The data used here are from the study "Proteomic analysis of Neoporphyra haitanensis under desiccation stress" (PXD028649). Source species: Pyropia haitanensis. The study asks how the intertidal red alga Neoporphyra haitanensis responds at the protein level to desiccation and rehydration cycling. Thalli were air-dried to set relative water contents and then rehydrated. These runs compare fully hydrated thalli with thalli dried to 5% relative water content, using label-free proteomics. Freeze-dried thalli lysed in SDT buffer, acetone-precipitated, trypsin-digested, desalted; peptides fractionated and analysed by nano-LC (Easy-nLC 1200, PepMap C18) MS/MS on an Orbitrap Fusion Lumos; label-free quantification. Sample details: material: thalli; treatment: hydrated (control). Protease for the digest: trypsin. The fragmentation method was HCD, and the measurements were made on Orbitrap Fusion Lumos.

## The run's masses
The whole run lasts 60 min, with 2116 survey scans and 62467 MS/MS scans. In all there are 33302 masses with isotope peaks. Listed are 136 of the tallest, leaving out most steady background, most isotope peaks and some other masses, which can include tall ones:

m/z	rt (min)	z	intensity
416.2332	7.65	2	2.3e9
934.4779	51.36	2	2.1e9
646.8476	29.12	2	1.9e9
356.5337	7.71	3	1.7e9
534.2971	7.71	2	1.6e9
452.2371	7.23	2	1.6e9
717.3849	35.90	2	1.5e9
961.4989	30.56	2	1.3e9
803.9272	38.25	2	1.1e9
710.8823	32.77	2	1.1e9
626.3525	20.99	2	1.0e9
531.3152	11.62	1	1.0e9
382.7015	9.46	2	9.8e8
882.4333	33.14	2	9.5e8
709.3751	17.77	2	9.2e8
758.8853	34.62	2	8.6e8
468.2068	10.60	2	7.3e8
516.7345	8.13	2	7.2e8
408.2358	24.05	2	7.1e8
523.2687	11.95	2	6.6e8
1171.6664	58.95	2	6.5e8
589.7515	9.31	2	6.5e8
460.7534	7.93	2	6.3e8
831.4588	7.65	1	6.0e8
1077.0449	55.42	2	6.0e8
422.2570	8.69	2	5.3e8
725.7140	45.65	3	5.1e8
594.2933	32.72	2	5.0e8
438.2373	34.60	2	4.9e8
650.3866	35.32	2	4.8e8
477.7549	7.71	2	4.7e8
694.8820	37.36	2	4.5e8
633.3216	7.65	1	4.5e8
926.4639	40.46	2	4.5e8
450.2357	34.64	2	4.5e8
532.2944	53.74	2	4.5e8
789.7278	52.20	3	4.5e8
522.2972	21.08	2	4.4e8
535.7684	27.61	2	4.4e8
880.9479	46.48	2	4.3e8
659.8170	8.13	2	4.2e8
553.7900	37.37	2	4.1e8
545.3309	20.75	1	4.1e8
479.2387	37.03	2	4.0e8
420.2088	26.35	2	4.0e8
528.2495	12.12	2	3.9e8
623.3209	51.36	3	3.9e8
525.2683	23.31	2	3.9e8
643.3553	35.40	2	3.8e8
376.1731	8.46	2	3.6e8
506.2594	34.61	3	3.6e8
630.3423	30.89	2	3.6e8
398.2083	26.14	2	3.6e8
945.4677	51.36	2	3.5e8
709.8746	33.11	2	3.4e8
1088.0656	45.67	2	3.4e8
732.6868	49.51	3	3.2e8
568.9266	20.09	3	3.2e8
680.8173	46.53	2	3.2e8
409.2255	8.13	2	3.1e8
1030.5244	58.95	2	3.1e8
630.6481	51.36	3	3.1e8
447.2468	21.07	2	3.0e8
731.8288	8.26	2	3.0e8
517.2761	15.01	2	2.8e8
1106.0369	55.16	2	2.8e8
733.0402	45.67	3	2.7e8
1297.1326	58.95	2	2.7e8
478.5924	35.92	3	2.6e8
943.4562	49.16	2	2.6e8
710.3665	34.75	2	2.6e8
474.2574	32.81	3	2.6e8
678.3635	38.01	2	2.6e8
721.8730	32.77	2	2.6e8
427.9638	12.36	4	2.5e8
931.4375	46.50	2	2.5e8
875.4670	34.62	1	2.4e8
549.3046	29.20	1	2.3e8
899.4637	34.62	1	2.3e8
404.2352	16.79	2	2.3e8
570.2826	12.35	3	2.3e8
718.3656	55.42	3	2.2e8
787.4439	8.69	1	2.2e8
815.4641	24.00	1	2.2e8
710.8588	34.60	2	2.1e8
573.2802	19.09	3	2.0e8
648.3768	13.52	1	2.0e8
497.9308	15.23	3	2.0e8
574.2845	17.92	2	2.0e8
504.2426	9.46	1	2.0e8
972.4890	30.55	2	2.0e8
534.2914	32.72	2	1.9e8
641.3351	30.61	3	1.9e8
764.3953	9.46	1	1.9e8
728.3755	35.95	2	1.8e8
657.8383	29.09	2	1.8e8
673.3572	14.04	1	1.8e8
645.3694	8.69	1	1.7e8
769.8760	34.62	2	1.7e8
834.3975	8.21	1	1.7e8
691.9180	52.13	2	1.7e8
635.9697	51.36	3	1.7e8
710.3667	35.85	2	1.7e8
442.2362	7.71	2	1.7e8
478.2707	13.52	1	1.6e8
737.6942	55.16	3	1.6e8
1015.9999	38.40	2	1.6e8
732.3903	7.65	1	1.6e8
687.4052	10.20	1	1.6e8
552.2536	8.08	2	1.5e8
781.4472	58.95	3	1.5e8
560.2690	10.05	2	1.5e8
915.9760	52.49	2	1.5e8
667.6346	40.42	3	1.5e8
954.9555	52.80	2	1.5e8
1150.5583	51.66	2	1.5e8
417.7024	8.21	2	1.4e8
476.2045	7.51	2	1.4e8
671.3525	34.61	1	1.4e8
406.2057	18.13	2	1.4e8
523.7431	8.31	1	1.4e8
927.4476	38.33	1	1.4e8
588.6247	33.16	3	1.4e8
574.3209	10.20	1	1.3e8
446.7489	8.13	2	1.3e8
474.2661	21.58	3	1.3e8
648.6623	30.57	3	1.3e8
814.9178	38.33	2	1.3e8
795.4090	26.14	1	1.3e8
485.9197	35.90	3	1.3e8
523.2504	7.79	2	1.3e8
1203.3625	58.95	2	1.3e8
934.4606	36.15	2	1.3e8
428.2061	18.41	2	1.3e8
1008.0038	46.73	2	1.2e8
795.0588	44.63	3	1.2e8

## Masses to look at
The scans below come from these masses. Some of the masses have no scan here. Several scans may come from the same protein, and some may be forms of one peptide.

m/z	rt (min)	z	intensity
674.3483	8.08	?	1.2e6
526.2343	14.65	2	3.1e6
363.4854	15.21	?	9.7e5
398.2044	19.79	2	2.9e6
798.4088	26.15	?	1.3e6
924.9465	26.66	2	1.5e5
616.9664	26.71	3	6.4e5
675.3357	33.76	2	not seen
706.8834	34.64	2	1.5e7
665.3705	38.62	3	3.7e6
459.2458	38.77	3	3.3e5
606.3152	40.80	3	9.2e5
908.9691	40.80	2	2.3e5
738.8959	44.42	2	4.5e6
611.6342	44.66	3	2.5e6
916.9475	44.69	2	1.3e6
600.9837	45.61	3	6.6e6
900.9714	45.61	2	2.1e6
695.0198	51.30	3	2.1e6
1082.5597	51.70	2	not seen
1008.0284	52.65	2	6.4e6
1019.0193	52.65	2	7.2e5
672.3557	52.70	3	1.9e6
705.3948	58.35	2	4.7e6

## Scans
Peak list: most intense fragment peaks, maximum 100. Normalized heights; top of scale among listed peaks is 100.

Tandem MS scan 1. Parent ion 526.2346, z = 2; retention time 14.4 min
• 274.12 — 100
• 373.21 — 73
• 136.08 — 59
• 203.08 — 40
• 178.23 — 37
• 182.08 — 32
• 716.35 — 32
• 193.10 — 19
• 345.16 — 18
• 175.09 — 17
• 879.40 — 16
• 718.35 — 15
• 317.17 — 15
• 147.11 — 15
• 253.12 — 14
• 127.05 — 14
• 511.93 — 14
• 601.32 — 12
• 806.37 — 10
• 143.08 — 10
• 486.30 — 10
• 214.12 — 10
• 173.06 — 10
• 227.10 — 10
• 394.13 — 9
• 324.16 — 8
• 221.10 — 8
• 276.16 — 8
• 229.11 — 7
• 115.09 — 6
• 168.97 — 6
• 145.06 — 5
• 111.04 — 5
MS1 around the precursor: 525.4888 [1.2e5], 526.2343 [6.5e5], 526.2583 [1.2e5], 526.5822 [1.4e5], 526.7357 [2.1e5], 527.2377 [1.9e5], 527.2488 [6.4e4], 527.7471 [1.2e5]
Proposed sequence: GDYDDIPEK
Reliability: very high
Ion assignments: 136.08 [immonium Y] | 145.06 [a2] | 147.11 [y1] | 173.06 [b2] | 276.16 [y2] | 373.21 [y3] | 394.13 [int(DYD)] | 486.30 [y4] | 601.32 [y5] | 716.35 [y6] | 879.40 [y7]

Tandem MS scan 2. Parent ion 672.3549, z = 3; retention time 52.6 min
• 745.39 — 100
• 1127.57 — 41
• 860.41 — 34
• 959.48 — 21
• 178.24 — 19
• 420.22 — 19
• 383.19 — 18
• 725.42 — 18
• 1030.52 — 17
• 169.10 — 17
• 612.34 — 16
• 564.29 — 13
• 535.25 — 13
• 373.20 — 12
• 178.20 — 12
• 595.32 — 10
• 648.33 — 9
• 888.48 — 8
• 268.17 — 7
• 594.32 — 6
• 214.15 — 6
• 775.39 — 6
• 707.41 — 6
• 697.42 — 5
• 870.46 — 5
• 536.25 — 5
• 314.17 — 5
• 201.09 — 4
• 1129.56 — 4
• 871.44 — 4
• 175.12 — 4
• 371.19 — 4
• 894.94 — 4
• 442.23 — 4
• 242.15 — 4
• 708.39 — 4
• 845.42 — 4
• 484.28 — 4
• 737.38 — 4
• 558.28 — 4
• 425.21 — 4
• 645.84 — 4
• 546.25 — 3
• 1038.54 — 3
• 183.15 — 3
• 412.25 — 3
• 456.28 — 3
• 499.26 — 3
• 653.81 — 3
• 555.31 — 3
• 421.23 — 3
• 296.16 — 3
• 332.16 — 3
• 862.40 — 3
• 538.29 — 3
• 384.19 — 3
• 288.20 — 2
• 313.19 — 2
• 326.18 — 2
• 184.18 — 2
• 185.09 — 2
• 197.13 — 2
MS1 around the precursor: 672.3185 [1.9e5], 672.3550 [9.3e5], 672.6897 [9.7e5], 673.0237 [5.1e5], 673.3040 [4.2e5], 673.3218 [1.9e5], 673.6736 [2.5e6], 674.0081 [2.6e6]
Proposed sequence: QIAELGIYPAVDPLDSASR
Reliability: very high
Ion assignments: 169.10 [int(PA)] | 175.12 [y1] | 201.09 [int(AE)] | 214.15 [a2] | 242.15 [b2] | 268.17 [int(PAV)] | 296.16 [b3-NH3] | 313.19 [b3] | 314.17 [int(IAE)] | 371.19 [int(AELG)] | 373.20 [y7^2] | 383.19 [int(PAVD)] | 420.22 [y4] | 425.21 [b4-NH3] | 442.23 [b4] | 535.25 [y5] | 538.29 [b5-NH3] | 555.31 [b5] | 564.29 [y11^2] | 594.32 [b6-H2O] | 612.34 [b6] | 648.33 [y6] | 697.42 [a7] | 707.41 [b7-H2O] | 708.39 [b7-NH3] | 725.42 [b7] | 745.39 [y7] | 860.41 [y8] | 870.46 [b8-H2O] | 871.44 [b8-NH3] | 888.48 [b8] | 959.48 [y9] | 1030.52 [y10] | 1127.57 [y11]

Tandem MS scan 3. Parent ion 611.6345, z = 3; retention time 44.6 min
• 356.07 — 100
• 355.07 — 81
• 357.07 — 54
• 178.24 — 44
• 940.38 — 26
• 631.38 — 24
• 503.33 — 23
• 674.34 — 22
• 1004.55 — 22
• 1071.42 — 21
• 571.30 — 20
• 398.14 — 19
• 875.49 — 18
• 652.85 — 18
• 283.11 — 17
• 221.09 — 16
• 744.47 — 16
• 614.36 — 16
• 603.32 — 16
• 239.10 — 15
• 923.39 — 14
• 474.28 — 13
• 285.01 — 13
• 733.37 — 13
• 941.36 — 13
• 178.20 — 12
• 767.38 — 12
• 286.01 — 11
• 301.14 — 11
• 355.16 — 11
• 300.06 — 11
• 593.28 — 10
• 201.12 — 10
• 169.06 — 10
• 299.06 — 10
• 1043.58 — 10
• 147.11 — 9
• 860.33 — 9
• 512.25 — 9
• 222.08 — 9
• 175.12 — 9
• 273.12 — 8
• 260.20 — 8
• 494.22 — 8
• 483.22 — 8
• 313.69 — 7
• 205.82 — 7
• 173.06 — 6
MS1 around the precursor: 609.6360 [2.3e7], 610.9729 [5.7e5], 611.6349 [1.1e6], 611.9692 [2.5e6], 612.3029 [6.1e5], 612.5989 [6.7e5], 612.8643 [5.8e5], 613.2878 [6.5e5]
Proposed sequence: EGNDLYHEMIQSGVIK
Reliability: very high
Ion assignments: 147.11 [y1] | 169.06 [b2-H2O] | 260.20 [y2] | 283.11 [b3-H2O] | 503.33 [y5] | 571.30 [y10^2] | 614.36 [y6-NH3] | 631.38 [y6] | 744.47 [y7] | 875.49 [y8] | 940.38 [b8-H2O] | 941.36 [b8-NH3] | 1004.55 [y9] | 1071.42 [b9-H2O]

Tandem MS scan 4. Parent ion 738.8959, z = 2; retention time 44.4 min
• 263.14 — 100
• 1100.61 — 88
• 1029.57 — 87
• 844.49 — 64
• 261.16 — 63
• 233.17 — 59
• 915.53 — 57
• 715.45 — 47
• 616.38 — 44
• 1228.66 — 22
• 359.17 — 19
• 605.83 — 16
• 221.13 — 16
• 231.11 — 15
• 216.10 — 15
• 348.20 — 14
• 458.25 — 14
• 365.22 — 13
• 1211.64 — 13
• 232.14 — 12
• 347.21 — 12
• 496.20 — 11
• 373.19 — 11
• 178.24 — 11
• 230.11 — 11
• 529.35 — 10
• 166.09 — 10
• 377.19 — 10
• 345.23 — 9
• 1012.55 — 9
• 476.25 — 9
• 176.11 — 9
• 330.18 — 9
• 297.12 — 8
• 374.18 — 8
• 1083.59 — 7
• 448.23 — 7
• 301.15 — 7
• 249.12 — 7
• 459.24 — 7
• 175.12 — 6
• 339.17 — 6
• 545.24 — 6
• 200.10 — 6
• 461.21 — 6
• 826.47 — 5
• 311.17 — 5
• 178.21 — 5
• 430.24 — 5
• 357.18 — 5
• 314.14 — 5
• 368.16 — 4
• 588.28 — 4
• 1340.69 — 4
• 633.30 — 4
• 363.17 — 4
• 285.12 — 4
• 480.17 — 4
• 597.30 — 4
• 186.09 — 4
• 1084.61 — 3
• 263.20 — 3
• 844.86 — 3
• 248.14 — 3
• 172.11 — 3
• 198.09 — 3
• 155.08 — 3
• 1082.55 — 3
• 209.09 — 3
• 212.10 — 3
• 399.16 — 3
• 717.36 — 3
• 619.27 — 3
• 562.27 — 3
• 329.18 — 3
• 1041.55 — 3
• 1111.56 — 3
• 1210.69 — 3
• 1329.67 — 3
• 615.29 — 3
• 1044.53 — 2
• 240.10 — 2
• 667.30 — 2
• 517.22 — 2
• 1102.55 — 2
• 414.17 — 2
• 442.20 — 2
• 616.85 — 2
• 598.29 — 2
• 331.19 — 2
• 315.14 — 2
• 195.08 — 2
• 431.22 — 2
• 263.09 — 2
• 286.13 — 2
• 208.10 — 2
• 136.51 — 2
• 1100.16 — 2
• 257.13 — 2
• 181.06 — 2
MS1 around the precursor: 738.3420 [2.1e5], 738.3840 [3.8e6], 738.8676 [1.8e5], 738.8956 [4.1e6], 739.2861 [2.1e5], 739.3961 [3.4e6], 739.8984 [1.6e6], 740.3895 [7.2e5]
Proposed sequence: FTQANAEVSALLGR
Reliability: very high
Ion assignments: 172.11 [int(QA-CO)] | 175.12 [y1] | 200.10 [int(QA)] | 212.10 [int(TQ-H2O)] | 221.13 [a2] | 230.11 [int(TQ)] | 231.11 [b2-H2O] | 232.14 [y2] | 249.12 [b2] | 301.15 [int(TQA)] | 314.14 [int(QAN)] | 345.23 [y3] | 359.17 [b3-H2O] | 377.19 [b3] | 448.23 [b4] | 529.35 [y5] | 545.24 [b5-NH3] | 562.27 [b5] | 605.83 [y12-H2O^2] | 615.29 [b6-H2O] | 616.38 [y6] | 633.30 [b6] | 715.45 [y7] | 844.49 [y8] | 915.53 [y9] | 1012.55 [y10-NH3] | 1029.57 [y10] | 1083.59 [y11-NH3] | 1100.61 [y11] | 1211.64 [y12-NH3] | 1228.66 [y12]

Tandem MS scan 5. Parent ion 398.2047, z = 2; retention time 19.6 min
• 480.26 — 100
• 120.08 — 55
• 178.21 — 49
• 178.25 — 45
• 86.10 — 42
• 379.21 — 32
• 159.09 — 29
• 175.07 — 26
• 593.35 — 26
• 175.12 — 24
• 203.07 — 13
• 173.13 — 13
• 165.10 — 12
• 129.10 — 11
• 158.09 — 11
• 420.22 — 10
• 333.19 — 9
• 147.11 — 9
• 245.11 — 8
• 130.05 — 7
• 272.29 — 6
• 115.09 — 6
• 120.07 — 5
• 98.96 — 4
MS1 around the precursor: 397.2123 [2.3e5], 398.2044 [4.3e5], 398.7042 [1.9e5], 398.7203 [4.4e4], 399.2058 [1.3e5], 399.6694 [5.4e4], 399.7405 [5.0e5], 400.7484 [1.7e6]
Proposed sequence: DSITGFR
Reliability: moderate
Ion assignments: 86.10 [immonium L/I] | 120.08 [immonium F] | 158.09 [y1-NH3] | 175.07 [a2] | 175.12 [y1] | 203.07 [b2] | 379.21 [y3] | 480.26 [y4] | 593.35 [y5]

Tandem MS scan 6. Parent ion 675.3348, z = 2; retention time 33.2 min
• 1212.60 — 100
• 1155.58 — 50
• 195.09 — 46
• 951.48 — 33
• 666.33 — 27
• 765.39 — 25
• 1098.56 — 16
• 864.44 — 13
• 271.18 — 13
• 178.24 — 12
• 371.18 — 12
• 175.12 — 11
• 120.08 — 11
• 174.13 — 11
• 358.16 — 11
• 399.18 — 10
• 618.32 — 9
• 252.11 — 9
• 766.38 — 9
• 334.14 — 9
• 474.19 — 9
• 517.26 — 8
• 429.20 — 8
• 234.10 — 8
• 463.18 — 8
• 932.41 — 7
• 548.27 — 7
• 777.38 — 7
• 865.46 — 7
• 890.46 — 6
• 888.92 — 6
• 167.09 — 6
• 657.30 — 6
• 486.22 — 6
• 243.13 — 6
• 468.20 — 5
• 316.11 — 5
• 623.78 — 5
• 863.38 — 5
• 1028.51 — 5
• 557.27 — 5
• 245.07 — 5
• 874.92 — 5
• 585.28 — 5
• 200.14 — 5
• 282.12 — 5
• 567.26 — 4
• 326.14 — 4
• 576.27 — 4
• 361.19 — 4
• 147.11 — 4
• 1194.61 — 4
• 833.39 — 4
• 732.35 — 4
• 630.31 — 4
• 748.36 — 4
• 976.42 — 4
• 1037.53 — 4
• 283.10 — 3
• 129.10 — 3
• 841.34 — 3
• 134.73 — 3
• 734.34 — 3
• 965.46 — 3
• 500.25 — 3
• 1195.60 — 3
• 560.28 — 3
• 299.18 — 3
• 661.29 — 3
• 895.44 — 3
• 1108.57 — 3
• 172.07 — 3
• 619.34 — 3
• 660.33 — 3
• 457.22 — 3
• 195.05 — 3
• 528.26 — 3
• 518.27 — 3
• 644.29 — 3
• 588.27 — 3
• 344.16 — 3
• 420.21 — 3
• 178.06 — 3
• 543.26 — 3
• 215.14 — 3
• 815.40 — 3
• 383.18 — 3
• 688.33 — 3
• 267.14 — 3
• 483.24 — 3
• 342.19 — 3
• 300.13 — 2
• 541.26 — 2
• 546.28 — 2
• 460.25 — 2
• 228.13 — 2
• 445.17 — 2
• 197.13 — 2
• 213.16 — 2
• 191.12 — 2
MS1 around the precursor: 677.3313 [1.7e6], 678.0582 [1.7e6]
Proposed sequence: HGGFSVFTGVGER
Reliability: very high
Ion assignments: 120.08 [immonium F] | 167.09 [a2] | 175.12 [y1] | 195.09 [b2] | 234.10 [b3-H2O] | 252.11 [b3] | 344.16 [y3-NH3] | 361.19 [y3] | 371.18 [a4] | 399.18 [b4] | 460.25 [y4] | 468.20 [b5-H2O] | 500.25 [y5-NH3] | 541.26 [y10-NH3^2] | 567.26 [b6-H2O] | 585.28 [b6] | 588.27 [b12^2] | 618.32 [y6] | 666.33 [precursor-H2O^2] | 732.35 [b7] | 748.36 [y7-NH3] | 765.39 [y7] | 833.39 [b8] | 951.48 [y9] | 1028.51 [b11-H2O] | 1098.56 [y10] | 1155.58 [y11] | 1194.61 [y12-H2O] | 1212.60 [y12]

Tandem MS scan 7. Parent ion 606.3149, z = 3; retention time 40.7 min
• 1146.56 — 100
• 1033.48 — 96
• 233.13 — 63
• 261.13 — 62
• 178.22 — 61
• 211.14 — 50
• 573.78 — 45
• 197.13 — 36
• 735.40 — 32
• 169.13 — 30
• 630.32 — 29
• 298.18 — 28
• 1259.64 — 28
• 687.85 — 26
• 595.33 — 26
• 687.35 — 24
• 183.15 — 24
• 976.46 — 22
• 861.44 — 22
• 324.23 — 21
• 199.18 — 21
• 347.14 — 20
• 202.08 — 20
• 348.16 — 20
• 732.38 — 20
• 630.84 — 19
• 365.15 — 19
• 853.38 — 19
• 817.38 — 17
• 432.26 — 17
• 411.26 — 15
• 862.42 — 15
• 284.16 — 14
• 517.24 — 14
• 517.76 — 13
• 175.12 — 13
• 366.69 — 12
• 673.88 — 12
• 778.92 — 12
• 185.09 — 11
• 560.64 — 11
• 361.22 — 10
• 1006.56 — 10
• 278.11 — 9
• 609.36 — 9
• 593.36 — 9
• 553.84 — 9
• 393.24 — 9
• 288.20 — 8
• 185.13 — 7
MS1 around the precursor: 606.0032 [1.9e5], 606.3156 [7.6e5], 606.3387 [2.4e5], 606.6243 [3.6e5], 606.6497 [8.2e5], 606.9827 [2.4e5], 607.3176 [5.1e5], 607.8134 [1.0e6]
Proposed sequence: M[+15.9949]LSPLILGDEHYAVSR
Reliability: very high
Ion assignments: 175.12 [y1] | 183.15 [int(PL-CO)] | 185.09 [int(SP)] | 197.13 [b2-CH4SO] | 211.14 [int(PL)] | 233.13 [a2] | 261.13 [b2] | 284.16 [b3-CH4SO] | 298.18 [int(LSP)] | 324.23 [int(PLI)] | 348.16 [b3] | 361.22 [y3] | 366.69 [y6^2] | 411.26 [int(LSPL)] | 432.26 [y4] | 517.24 [y9^2] | 573.78 [y10^2] | 595.33 [y5] | 630.32 [y11^2] | 732.38 [y6] | 735.40 [y13^2] | 778.92 [y14^2] | 861.44 [y7] | 976.46 [y8] | 1033.48 [y9] | 1146.56 [y10] | 1259.64 [y11]

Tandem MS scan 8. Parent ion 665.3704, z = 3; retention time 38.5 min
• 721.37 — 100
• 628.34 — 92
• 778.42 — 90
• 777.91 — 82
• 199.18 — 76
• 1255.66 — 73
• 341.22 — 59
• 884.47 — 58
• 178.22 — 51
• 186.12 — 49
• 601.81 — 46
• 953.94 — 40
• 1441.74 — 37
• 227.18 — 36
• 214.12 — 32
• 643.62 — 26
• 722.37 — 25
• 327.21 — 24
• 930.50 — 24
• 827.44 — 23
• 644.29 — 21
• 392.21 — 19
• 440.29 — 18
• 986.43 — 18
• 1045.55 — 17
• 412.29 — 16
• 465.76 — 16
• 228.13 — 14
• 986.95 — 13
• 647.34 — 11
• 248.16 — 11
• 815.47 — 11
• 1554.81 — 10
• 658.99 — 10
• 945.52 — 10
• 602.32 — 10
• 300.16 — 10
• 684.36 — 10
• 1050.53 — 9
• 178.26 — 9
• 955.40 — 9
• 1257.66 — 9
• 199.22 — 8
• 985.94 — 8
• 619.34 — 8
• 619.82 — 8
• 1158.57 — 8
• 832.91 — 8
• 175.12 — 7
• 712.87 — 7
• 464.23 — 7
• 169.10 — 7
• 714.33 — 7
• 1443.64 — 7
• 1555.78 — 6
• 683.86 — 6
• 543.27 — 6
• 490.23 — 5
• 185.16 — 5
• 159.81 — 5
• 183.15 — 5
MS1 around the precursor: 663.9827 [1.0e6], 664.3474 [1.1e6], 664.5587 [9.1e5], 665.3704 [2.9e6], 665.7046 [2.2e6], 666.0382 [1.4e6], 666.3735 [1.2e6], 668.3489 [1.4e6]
Proposed sequence: IINVIGEPIDDRGPIGSTK
Reliability: very high
Ion assignments: 186.12 [int(NV-CO)] | 199.18 [a2] | 214.12 [int(NV)] | 227.18 [b2] | 228.13 [int(IN)] | 248.16 [y2] | 300.16 [int(IGE)] | 327.21 [int(INV)] | 341.22 [b3] | 392.21 [y4] | 412.29 [a4] | 440.29 [b4] | 465.76 [y9^2] | 619.34 [y12-H2O^2] | 619.82 [y12-NH3^2] | 628.34 [y12^2] | 683.86 [y13-H2O^2] | 684.36 [y13-H2O^2 isotope] | 712.87 [y14-NH3^2] | 721.37 [y14^2] | 777.91 [y15^2] | 778.42 [y15^2 isotope] | 815.47 [y8] | 827.44 [y16^2] | 884.47 [y17^2] | 930.50 [y9] | 1045.55 [y10] | 1255.66 [y12] | 1441.74 [y14] | 1554.81 [y15]

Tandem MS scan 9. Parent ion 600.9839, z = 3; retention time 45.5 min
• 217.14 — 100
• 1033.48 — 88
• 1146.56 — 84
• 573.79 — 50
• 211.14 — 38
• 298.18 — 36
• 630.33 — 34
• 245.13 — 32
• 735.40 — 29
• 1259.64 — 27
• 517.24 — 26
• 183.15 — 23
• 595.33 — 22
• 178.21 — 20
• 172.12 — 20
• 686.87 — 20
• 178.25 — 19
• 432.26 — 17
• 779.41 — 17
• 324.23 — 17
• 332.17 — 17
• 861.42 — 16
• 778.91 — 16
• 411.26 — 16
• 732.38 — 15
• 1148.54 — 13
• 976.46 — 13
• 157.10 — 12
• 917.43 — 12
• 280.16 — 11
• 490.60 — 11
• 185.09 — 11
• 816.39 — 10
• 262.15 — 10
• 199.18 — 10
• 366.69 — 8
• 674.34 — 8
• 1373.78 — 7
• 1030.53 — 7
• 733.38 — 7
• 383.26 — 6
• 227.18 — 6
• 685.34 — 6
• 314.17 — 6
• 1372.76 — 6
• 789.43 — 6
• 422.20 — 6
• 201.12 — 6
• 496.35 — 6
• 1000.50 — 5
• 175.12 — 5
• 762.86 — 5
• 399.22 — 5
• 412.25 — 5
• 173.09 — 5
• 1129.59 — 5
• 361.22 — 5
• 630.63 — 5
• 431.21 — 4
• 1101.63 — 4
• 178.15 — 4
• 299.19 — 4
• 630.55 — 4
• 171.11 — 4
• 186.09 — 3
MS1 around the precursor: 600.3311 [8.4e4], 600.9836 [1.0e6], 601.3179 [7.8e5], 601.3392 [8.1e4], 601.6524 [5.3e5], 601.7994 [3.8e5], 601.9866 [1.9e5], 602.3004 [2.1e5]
Relative to scan 7, this peptide measures about 15.99 Da lighter. The peaks in common include that scan's y9, y9^2, y10, y10^2, y11, y11^2, y13^2 and y14^2. Shifted by that mass: that scan's b2 to 245.13, b3 to 332.17.
Proposed sequence: MLSPLILGDEHYAVSR
Reliability: very high
Ion assignments: 157.10 [int(SP-CO)] | 171.11 [int(LG)] | 175.12 [y1] | 183.15 [int(PL-CO)] | 185.09 [int(SP)] | 199.18 [int(LI-CO)] | 201.12 [int(LS)] | 211.14 [int(PL)] | 217.14 [a2] | 227.18 [int(LI)] | 245.13 [b2] | 262.15 [y2] | 298.18 [int(LSP)] | 324.23 [int(PLI)] | 332.17 [b3] | 361.22 [y3] | 366.69 [y6^2] | 399.22 [int(ILGD)] | 411.26 [int(LSPL)] | 432.26 [y4] | 490.60 [y13^3] | 517.24 [y9^2] | 573.79 [y10^2] | 595.33 [y5] | 630.33 [y11^2] | 685.34 [b12^2] | 686.87 [y12^2] | 732.38 [y6] | 735.40 [y13^2] | 778.91 [y14^2] | 779.41 [y14^2 isotope] | 861.42 [y7] | 976.46 [y8] | 1033.48 [y9] | 1146.56 [y10] | 1259.64 [y11]

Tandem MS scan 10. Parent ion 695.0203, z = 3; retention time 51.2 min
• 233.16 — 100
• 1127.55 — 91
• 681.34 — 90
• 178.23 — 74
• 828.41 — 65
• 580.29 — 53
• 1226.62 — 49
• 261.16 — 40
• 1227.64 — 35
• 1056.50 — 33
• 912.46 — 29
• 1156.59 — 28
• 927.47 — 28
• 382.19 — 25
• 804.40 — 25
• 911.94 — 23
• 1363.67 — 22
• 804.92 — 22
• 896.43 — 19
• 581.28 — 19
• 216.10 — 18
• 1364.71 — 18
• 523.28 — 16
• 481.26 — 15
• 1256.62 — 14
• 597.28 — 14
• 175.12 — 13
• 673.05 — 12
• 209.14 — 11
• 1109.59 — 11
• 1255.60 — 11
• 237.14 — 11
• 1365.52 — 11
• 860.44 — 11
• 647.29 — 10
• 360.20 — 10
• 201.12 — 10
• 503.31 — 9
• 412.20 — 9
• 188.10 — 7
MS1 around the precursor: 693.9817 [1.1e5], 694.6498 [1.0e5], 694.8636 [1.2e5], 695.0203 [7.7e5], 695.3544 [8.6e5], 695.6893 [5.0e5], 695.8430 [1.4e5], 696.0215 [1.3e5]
Proposed sequence: FLSQPFHVAEVFTGYQGR
Reliability: very high
Ion assignments: 175.12 [y1] | 201.12 [int(LS)] | 216.10 [int(SQ)] | 233.16 [a2] | 261.16 [b2] | 360.20 [y3] | 382.19 [int(PFH)] | 481.26 [int(PFHV)] | 580.29 [y5] | 681.34 [y6] | 804.40 [y14^2] | 828.41 [y7] | 911.94 [y16^2] | 927.47 [y8] | 1056.50 [y9] | 1127.55 [y10] | 1156.59 [b10] | 1226.62 [y11] | 1363.67 [y12]

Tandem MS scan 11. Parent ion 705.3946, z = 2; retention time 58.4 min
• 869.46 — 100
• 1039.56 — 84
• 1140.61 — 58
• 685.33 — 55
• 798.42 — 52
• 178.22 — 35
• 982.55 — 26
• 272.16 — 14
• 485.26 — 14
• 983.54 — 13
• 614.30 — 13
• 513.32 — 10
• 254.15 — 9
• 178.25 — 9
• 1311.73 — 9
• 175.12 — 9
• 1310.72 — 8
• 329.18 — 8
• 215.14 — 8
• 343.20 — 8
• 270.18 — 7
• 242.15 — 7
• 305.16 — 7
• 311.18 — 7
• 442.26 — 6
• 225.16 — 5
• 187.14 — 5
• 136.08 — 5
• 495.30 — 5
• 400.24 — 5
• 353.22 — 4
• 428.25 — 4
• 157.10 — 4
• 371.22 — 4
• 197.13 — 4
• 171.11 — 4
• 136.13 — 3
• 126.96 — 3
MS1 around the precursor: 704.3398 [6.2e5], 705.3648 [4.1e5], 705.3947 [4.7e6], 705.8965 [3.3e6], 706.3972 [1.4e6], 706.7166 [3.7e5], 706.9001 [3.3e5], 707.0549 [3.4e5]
Proposed sequence: VGLTGLAIAEYFR
Reliability: very high
Ion assignments: 136.08 [immonium Y] | 157.10 [b2] | 171.11 [int(GL)] | 175.12 [y1] | 215.14 [int(LT)] | 242.15 [int(GLA)] | 254.15 [int(GLT-H2O)] | 270.18 [b3] | 272.16 [int(GLT)] | 305.16 [y2-NH3] | 329.18 [int(GLTG)] | 343.20 [int(TGLA)] | 353.22 [b4-H2O] | 371.22 [b4] | 428.25 [b5] | 614.30 [y4] | 685.33 [y5] | 798.42 [y6] | 869.46 [y7] | 982.55 [y8] | 1039.56 [y9] | 1140.61 [y10] | 1310.72 [y12] | 1311.73 [y12 isotope]

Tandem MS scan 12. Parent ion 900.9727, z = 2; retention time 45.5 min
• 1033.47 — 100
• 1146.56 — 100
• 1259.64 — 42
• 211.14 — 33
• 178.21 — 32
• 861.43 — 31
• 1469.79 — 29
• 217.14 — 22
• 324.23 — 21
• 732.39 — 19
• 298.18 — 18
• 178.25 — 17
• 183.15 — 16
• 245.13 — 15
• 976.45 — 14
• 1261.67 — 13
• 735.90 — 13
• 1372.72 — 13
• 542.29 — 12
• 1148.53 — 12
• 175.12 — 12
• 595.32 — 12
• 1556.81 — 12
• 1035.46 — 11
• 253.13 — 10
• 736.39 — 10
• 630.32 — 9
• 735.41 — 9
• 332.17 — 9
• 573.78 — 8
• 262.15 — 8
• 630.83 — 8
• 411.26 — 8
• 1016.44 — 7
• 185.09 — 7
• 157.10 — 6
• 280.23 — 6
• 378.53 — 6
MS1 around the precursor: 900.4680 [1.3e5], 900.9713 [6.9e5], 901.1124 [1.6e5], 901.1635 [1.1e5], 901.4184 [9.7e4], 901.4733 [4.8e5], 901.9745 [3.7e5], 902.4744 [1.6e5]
The same neutral mass as scan 9, in a different charge state and at about the same time. The peaks in common include that scan's y6, y7, y8, y9, y10, y10^2, y11 and y11^2.
Proposed sequence: MLSPLILGDEHYAVSR
Reliability: very high
Ion assignments: 157.10 [int(SP-CO)] | 175.12 [y1] | 183.15 [int(PL-CO)] | 185.09 [int(SP)] | 211.14 [int(PL)] | 217.14 [a2] | 245.13 [b2] | 262.15 [y2] | 298.18 [int(LSP)] | 324.23 [int(PLI)] | 332.17 [b3] | 542.29 [b5] | 573.78 [y10^2] | 595.32 [y5] | 630.32 [y11^2] | 732.39 [y6] | 861.43 [y7] | 976.45 [y8] | 1016.44 [y9-NH3] | 1033.47 [y9] | 1146.56 [y10] | 1259.64 [y11] | 1372.72 [y12] | 1469.79 [y13] | 1556.81 [y14]

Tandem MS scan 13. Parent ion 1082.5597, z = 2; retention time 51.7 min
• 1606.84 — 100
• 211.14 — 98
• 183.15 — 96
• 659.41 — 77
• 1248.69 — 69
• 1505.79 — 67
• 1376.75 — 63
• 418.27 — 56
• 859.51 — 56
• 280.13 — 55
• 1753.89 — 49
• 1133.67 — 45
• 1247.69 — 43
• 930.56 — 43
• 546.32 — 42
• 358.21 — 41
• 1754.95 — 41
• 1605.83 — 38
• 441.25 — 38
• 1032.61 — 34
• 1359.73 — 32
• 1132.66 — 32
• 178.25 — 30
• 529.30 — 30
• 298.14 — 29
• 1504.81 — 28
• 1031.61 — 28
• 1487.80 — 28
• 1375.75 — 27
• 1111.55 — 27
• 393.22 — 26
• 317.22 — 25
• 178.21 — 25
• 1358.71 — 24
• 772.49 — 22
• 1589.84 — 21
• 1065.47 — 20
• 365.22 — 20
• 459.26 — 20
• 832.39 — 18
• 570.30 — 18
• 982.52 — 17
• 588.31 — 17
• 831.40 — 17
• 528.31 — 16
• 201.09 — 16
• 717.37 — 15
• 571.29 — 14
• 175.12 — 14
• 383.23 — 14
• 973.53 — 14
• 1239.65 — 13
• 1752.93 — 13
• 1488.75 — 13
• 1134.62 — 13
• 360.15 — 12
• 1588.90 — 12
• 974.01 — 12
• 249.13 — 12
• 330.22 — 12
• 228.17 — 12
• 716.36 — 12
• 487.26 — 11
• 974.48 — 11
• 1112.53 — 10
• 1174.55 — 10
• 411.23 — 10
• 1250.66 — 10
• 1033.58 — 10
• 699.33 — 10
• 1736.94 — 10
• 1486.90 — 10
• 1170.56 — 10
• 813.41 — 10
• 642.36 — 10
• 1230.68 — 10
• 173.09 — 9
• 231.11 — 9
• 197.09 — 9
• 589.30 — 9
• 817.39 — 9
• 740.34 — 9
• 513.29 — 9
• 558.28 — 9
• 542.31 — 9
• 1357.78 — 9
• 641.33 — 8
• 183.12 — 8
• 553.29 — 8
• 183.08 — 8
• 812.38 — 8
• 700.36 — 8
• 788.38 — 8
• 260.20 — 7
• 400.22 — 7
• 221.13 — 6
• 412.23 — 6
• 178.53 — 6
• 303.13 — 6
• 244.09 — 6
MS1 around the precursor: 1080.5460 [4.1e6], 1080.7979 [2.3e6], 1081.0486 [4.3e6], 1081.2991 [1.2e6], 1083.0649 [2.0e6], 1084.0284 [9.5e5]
Proposed sequence: EAPLFTEQ[+0.9840]DTTASILQTGIK
Reliability: high
Ion assignments: 173.09 [a2] | 183.08 [b2-H2O] | 183.15 [int(PL-CO)] | 201.09 [b2] | 211.14 [int(PL)] | 221.13 [int(FT-CO)] | 231.11 [int(FT-H2O)] | 249.13 [int(FT)] | 260.20 [y2] | 280.13 [b3-H2O] | 298.14 [b3] | 317.22 [y3] | 358.21 [int(PLF)] | 393.22 [b4-H2O] | 400.22 [int(LQTG)] | 418.27 [y4] | 459.26 [int(PLFT)] | 528.31 [y5-H2O] | 529.30 [y5-NH3] | 546.32 [y5] | 588.31 [int(PLFTE)] | 641.33 [b6-H2O] | 659.41 [y6] | 772.49 [y7] | 788.38 [b7] | 859.51 [y8] | 930.56 [y9] | 974.01 [y18-NH3^2] | 982.52 [y18^2] | 1031.61 [y10] | 1032.61 [y10 isotope] | 1132.66 [y11] | 1230.68 [y12-NH3] | 1247.69 [y12] | 1358.71 [y13-H2O] | 1359.73 [y13-NH3] | 1376.75 [y13] | 1488.75 [y14-NH3] | 1505.79 [y14] | 1606.84 [y15] | 1753.89 [y16]

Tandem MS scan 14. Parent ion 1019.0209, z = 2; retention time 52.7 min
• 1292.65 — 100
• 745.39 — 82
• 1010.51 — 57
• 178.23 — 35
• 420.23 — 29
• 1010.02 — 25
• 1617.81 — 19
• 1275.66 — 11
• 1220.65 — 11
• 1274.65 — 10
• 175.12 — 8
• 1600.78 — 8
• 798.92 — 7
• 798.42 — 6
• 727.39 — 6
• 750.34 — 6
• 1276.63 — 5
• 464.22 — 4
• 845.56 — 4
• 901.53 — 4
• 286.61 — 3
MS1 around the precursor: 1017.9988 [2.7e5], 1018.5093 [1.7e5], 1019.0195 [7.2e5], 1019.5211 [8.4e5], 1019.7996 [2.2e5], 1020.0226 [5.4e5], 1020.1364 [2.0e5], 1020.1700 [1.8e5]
Proposed sequence: not identified

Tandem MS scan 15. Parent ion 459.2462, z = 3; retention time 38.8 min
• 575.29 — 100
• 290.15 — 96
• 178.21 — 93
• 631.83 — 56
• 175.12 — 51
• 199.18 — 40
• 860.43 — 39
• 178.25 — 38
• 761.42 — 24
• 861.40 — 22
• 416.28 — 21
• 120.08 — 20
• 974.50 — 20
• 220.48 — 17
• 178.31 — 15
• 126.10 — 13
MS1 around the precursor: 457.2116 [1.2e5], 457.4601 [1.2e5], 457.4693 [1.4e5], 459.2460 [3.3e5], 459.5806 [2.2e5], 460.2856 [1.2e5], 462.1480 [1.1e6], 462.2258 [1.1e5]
Proposed sequence: IINVIGEPIDDR with a sodium ion in place of a proton (+21.982 Da); the site is not settled
Reliability: low
Ion assignments: 175.12 [y1] | 199.18 [a2] | 290.15 [y2] | 575.29 [y10^2] | 631.83 [y11^2] | 761.42 [b7]

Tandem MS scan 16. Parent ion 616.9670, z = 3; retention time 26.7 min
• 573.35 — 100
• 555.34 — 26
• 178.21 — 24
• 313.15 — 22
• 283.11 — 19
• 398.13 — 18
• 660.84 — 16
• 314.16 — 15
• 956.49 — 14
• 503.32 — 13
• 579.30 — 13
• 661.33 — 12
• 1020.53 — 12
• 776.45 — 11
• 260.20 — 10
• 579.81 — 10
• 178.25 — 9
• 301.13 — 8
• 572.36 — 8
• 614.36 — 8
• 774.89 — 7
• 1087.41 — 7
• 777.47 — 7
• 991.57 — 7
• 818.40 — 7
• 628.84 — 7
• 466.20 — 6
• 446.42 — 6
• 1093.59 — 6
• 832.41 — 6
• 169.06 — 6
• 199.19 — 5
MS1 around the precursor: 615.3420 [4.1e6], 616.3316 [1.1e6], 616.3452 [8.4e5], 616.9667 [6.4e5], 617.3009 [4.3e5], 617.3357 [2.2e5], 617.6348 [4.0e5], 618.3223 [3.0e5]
Relative to scan 3, the neutral mass is about 16.00 Da heavier. Recurring here: scan 3's y2 and y5. Shifted by that mass, divided by the ion's charge: that scan's y9 to 1020.53, y10^2 to 579.30.
Proposed sequence: EGNDLYHEM[+15.9949]IQSGVIK
Reliability: high
Ion assignments: 169.06 [b2-H2O] | 260.20 [y2] | 283.11 [b3-H2O] | 398.13 [b4-H2O] | 503.32 [y5] | 579.30 [y10^2] | 614.36 [y6-NH3] | 660.84 [y11^2] | 774.89 [y13^2] | 1020.53 [y9] | 1087.41 [b9-H2O]

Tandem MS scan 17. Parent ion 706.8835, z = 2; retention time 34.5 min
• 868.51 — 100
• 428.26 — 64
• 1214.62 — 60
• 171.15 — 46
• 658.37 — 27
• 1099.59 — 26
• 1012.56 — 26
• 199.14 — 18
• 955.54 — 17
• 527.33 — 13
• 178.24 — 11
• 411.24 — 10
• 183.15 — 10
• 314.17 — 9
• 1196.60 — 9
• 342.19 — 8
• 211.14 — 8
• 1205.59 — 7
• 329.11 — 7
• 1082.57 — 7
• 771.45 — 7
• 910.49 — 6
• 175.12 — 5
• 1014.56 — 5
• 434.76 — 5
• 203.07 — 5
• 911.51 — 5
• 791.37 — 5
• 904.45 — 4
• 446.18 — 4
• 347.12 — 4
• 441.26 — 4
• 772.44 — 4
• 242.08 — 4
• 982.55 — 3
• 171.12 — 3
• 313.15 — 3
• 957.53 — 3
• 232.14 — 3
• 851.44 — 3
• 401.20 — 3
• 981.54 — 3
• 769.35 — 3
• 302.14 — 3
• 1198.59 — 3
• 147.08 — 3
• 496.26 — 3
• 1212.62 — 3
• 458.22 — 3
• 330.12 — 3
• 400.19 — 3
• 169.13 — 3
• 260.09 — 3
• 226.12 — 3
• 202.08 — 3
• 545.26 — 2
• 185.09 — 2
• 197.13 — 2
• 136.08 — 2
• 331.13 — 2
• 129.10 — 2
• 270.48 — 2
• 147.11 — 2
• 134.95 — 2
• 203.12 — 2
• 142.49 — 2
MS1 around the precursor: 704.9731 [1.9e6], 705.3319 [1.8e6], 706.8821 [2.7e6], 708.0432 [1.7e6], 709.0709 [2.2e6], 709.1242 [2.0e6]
Proposed sequence: VVDSGSPIMVPVGR
Reliability: very high
Ion assignments: 169.13 [int(VP-CO)] | 171.15 [a2] | 175.12 [y1] | 183.15 [int(PI-CO)] | 185.09 [int(SP)] | 197.13 [int(VP)] | 199.14 [b2] | 203.07 [int(DS)] | 211.14 [int(PI)] | 232.14 [y2] | 242.08 [int(DSG-H2O)] | 260.09 [int(DSG)] | 302.14 [int(VDS)] | 314.17 [b3] | 342.19 [int(PIM)] | 347.12 [int(DSGS)] | 401.20 [b4] | 411.24 [y4-NH3] | 428.26 [y4] | 434.76 [y8^2] | 458.22 [b5] | 527.33 [y5] | 545.26 [b6] | 658.37 [y6] | 771.45 [y7] | 868.51 [y8] | 955.54 [y9] | 1012.56 [y10] | 1082.57 [b11] | 1099.59 [y11] | 1196.60 [y12-H2O] | 1214.62 [y12]

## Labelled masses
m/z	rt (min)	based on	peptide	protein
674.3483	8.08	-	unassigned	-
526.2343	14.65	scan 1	GDYDDIPEK	Uncharacterized protein (A0ACC3C0N1)
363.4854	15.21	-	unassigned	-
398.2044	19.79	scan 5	DSITGFR (uncertain)	Uncharacterized protein (A0ACC3C0N1), if the peptide is right
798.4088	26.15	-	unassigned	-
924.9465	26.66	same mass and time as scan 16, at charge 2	EGNDLYHEM[+15.9949]IQSGVIK	Uncharacterized protein (A0ACC3C0N1)
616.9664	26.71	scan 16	EGNDLYHEM[+15.9949]IQSGVIK	Uncharacterized protein (A0ACC3C0N1)
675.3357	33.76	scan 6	HGGFSVFTGVGER	Uncharacterized protein (A0ACC3C0N1)
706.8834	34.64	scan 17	VVDSGSPIMVPVGR	Uncharacterized protein (A0ACC3C0N1)
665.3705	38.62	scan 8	IINVIGEPIDDRGPIGSTK	Uncharacterized protein (A0ACC3C0N1)
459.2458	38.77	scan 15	IINVIGEPIDDR with a sodium ion in place of a proton (+21.982 Da) (unlocalised) (only a guess)	Uncharacterized protein (A0ACC3C0N1), if the peptide is right
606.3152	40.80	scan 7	M[+15.9949]LSPLILGDEHYAVSR	Uncharacterized protein (A0ACC3C0N1)
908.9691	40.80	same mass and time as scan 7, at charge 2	M[+15.9949]LSPLILGDEHYAVSR	Uncharacterized protein (A0ACC3C0N1)
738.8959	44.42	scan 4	FTQANAEVSALLGR	Uncharacterized protein (A0ACC3C0N1)
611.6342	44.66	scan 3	EGNDLYHEMIQSGVIK	Uncharacterized protein (A0ACC3C0N1)
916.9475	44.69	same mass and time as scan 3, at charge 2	EGNDLYHEMIQSGVIK	Uncharacterized protein (A0ACC3C0N1)
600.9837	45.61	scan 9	MLSPLILGDEHYAVSR	Uncharacterized protein (A0ACC3C0N1)
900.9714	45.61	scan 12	MLSPLILGDEHYAVSR	Uncharacterized protein (A0ACC3C0N1)
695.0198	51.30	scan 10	FLSQPFHVAEVFTGYQGR	Uncharacterized protein (A0ACC3C0N1)
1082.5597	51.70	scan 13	EAPLFTEQ[+0.9840]DTTASILQTGIK	Uncharacterized protein (A0ACC3C0N1)
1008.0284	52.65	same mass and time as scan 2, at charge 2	QIAELGIYPAVDPLDSASR	Uncharacterized protein (A0ACC3C0N1)
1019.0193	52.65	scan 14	unassigned	-
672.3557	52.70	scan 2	QIAELGIYPAVDPLDSASR	Uncharacterized protein (A0ACC3C0N1)
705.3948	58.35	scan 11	VGLTGLAIAEYFR	Uncharacterized protein (A0ACC3C0N1)

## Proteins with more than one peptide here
- Scans 1, 2, 3, 4, 6, 7, 8, 9, 10, 11, 12, 13, 16 and 17: 11 peptides of Uncharacterized protein (I4F81_006437, A0ACC3C0N1, Pyropia yezoensis). These scans cover residues 158-171, 177-195, 202-221, 260-272, 275-290, 315-327, 344-357, 421-455, 496-513 and 530-538 of its 564 residues. Scans 5 and 15 may belong here too.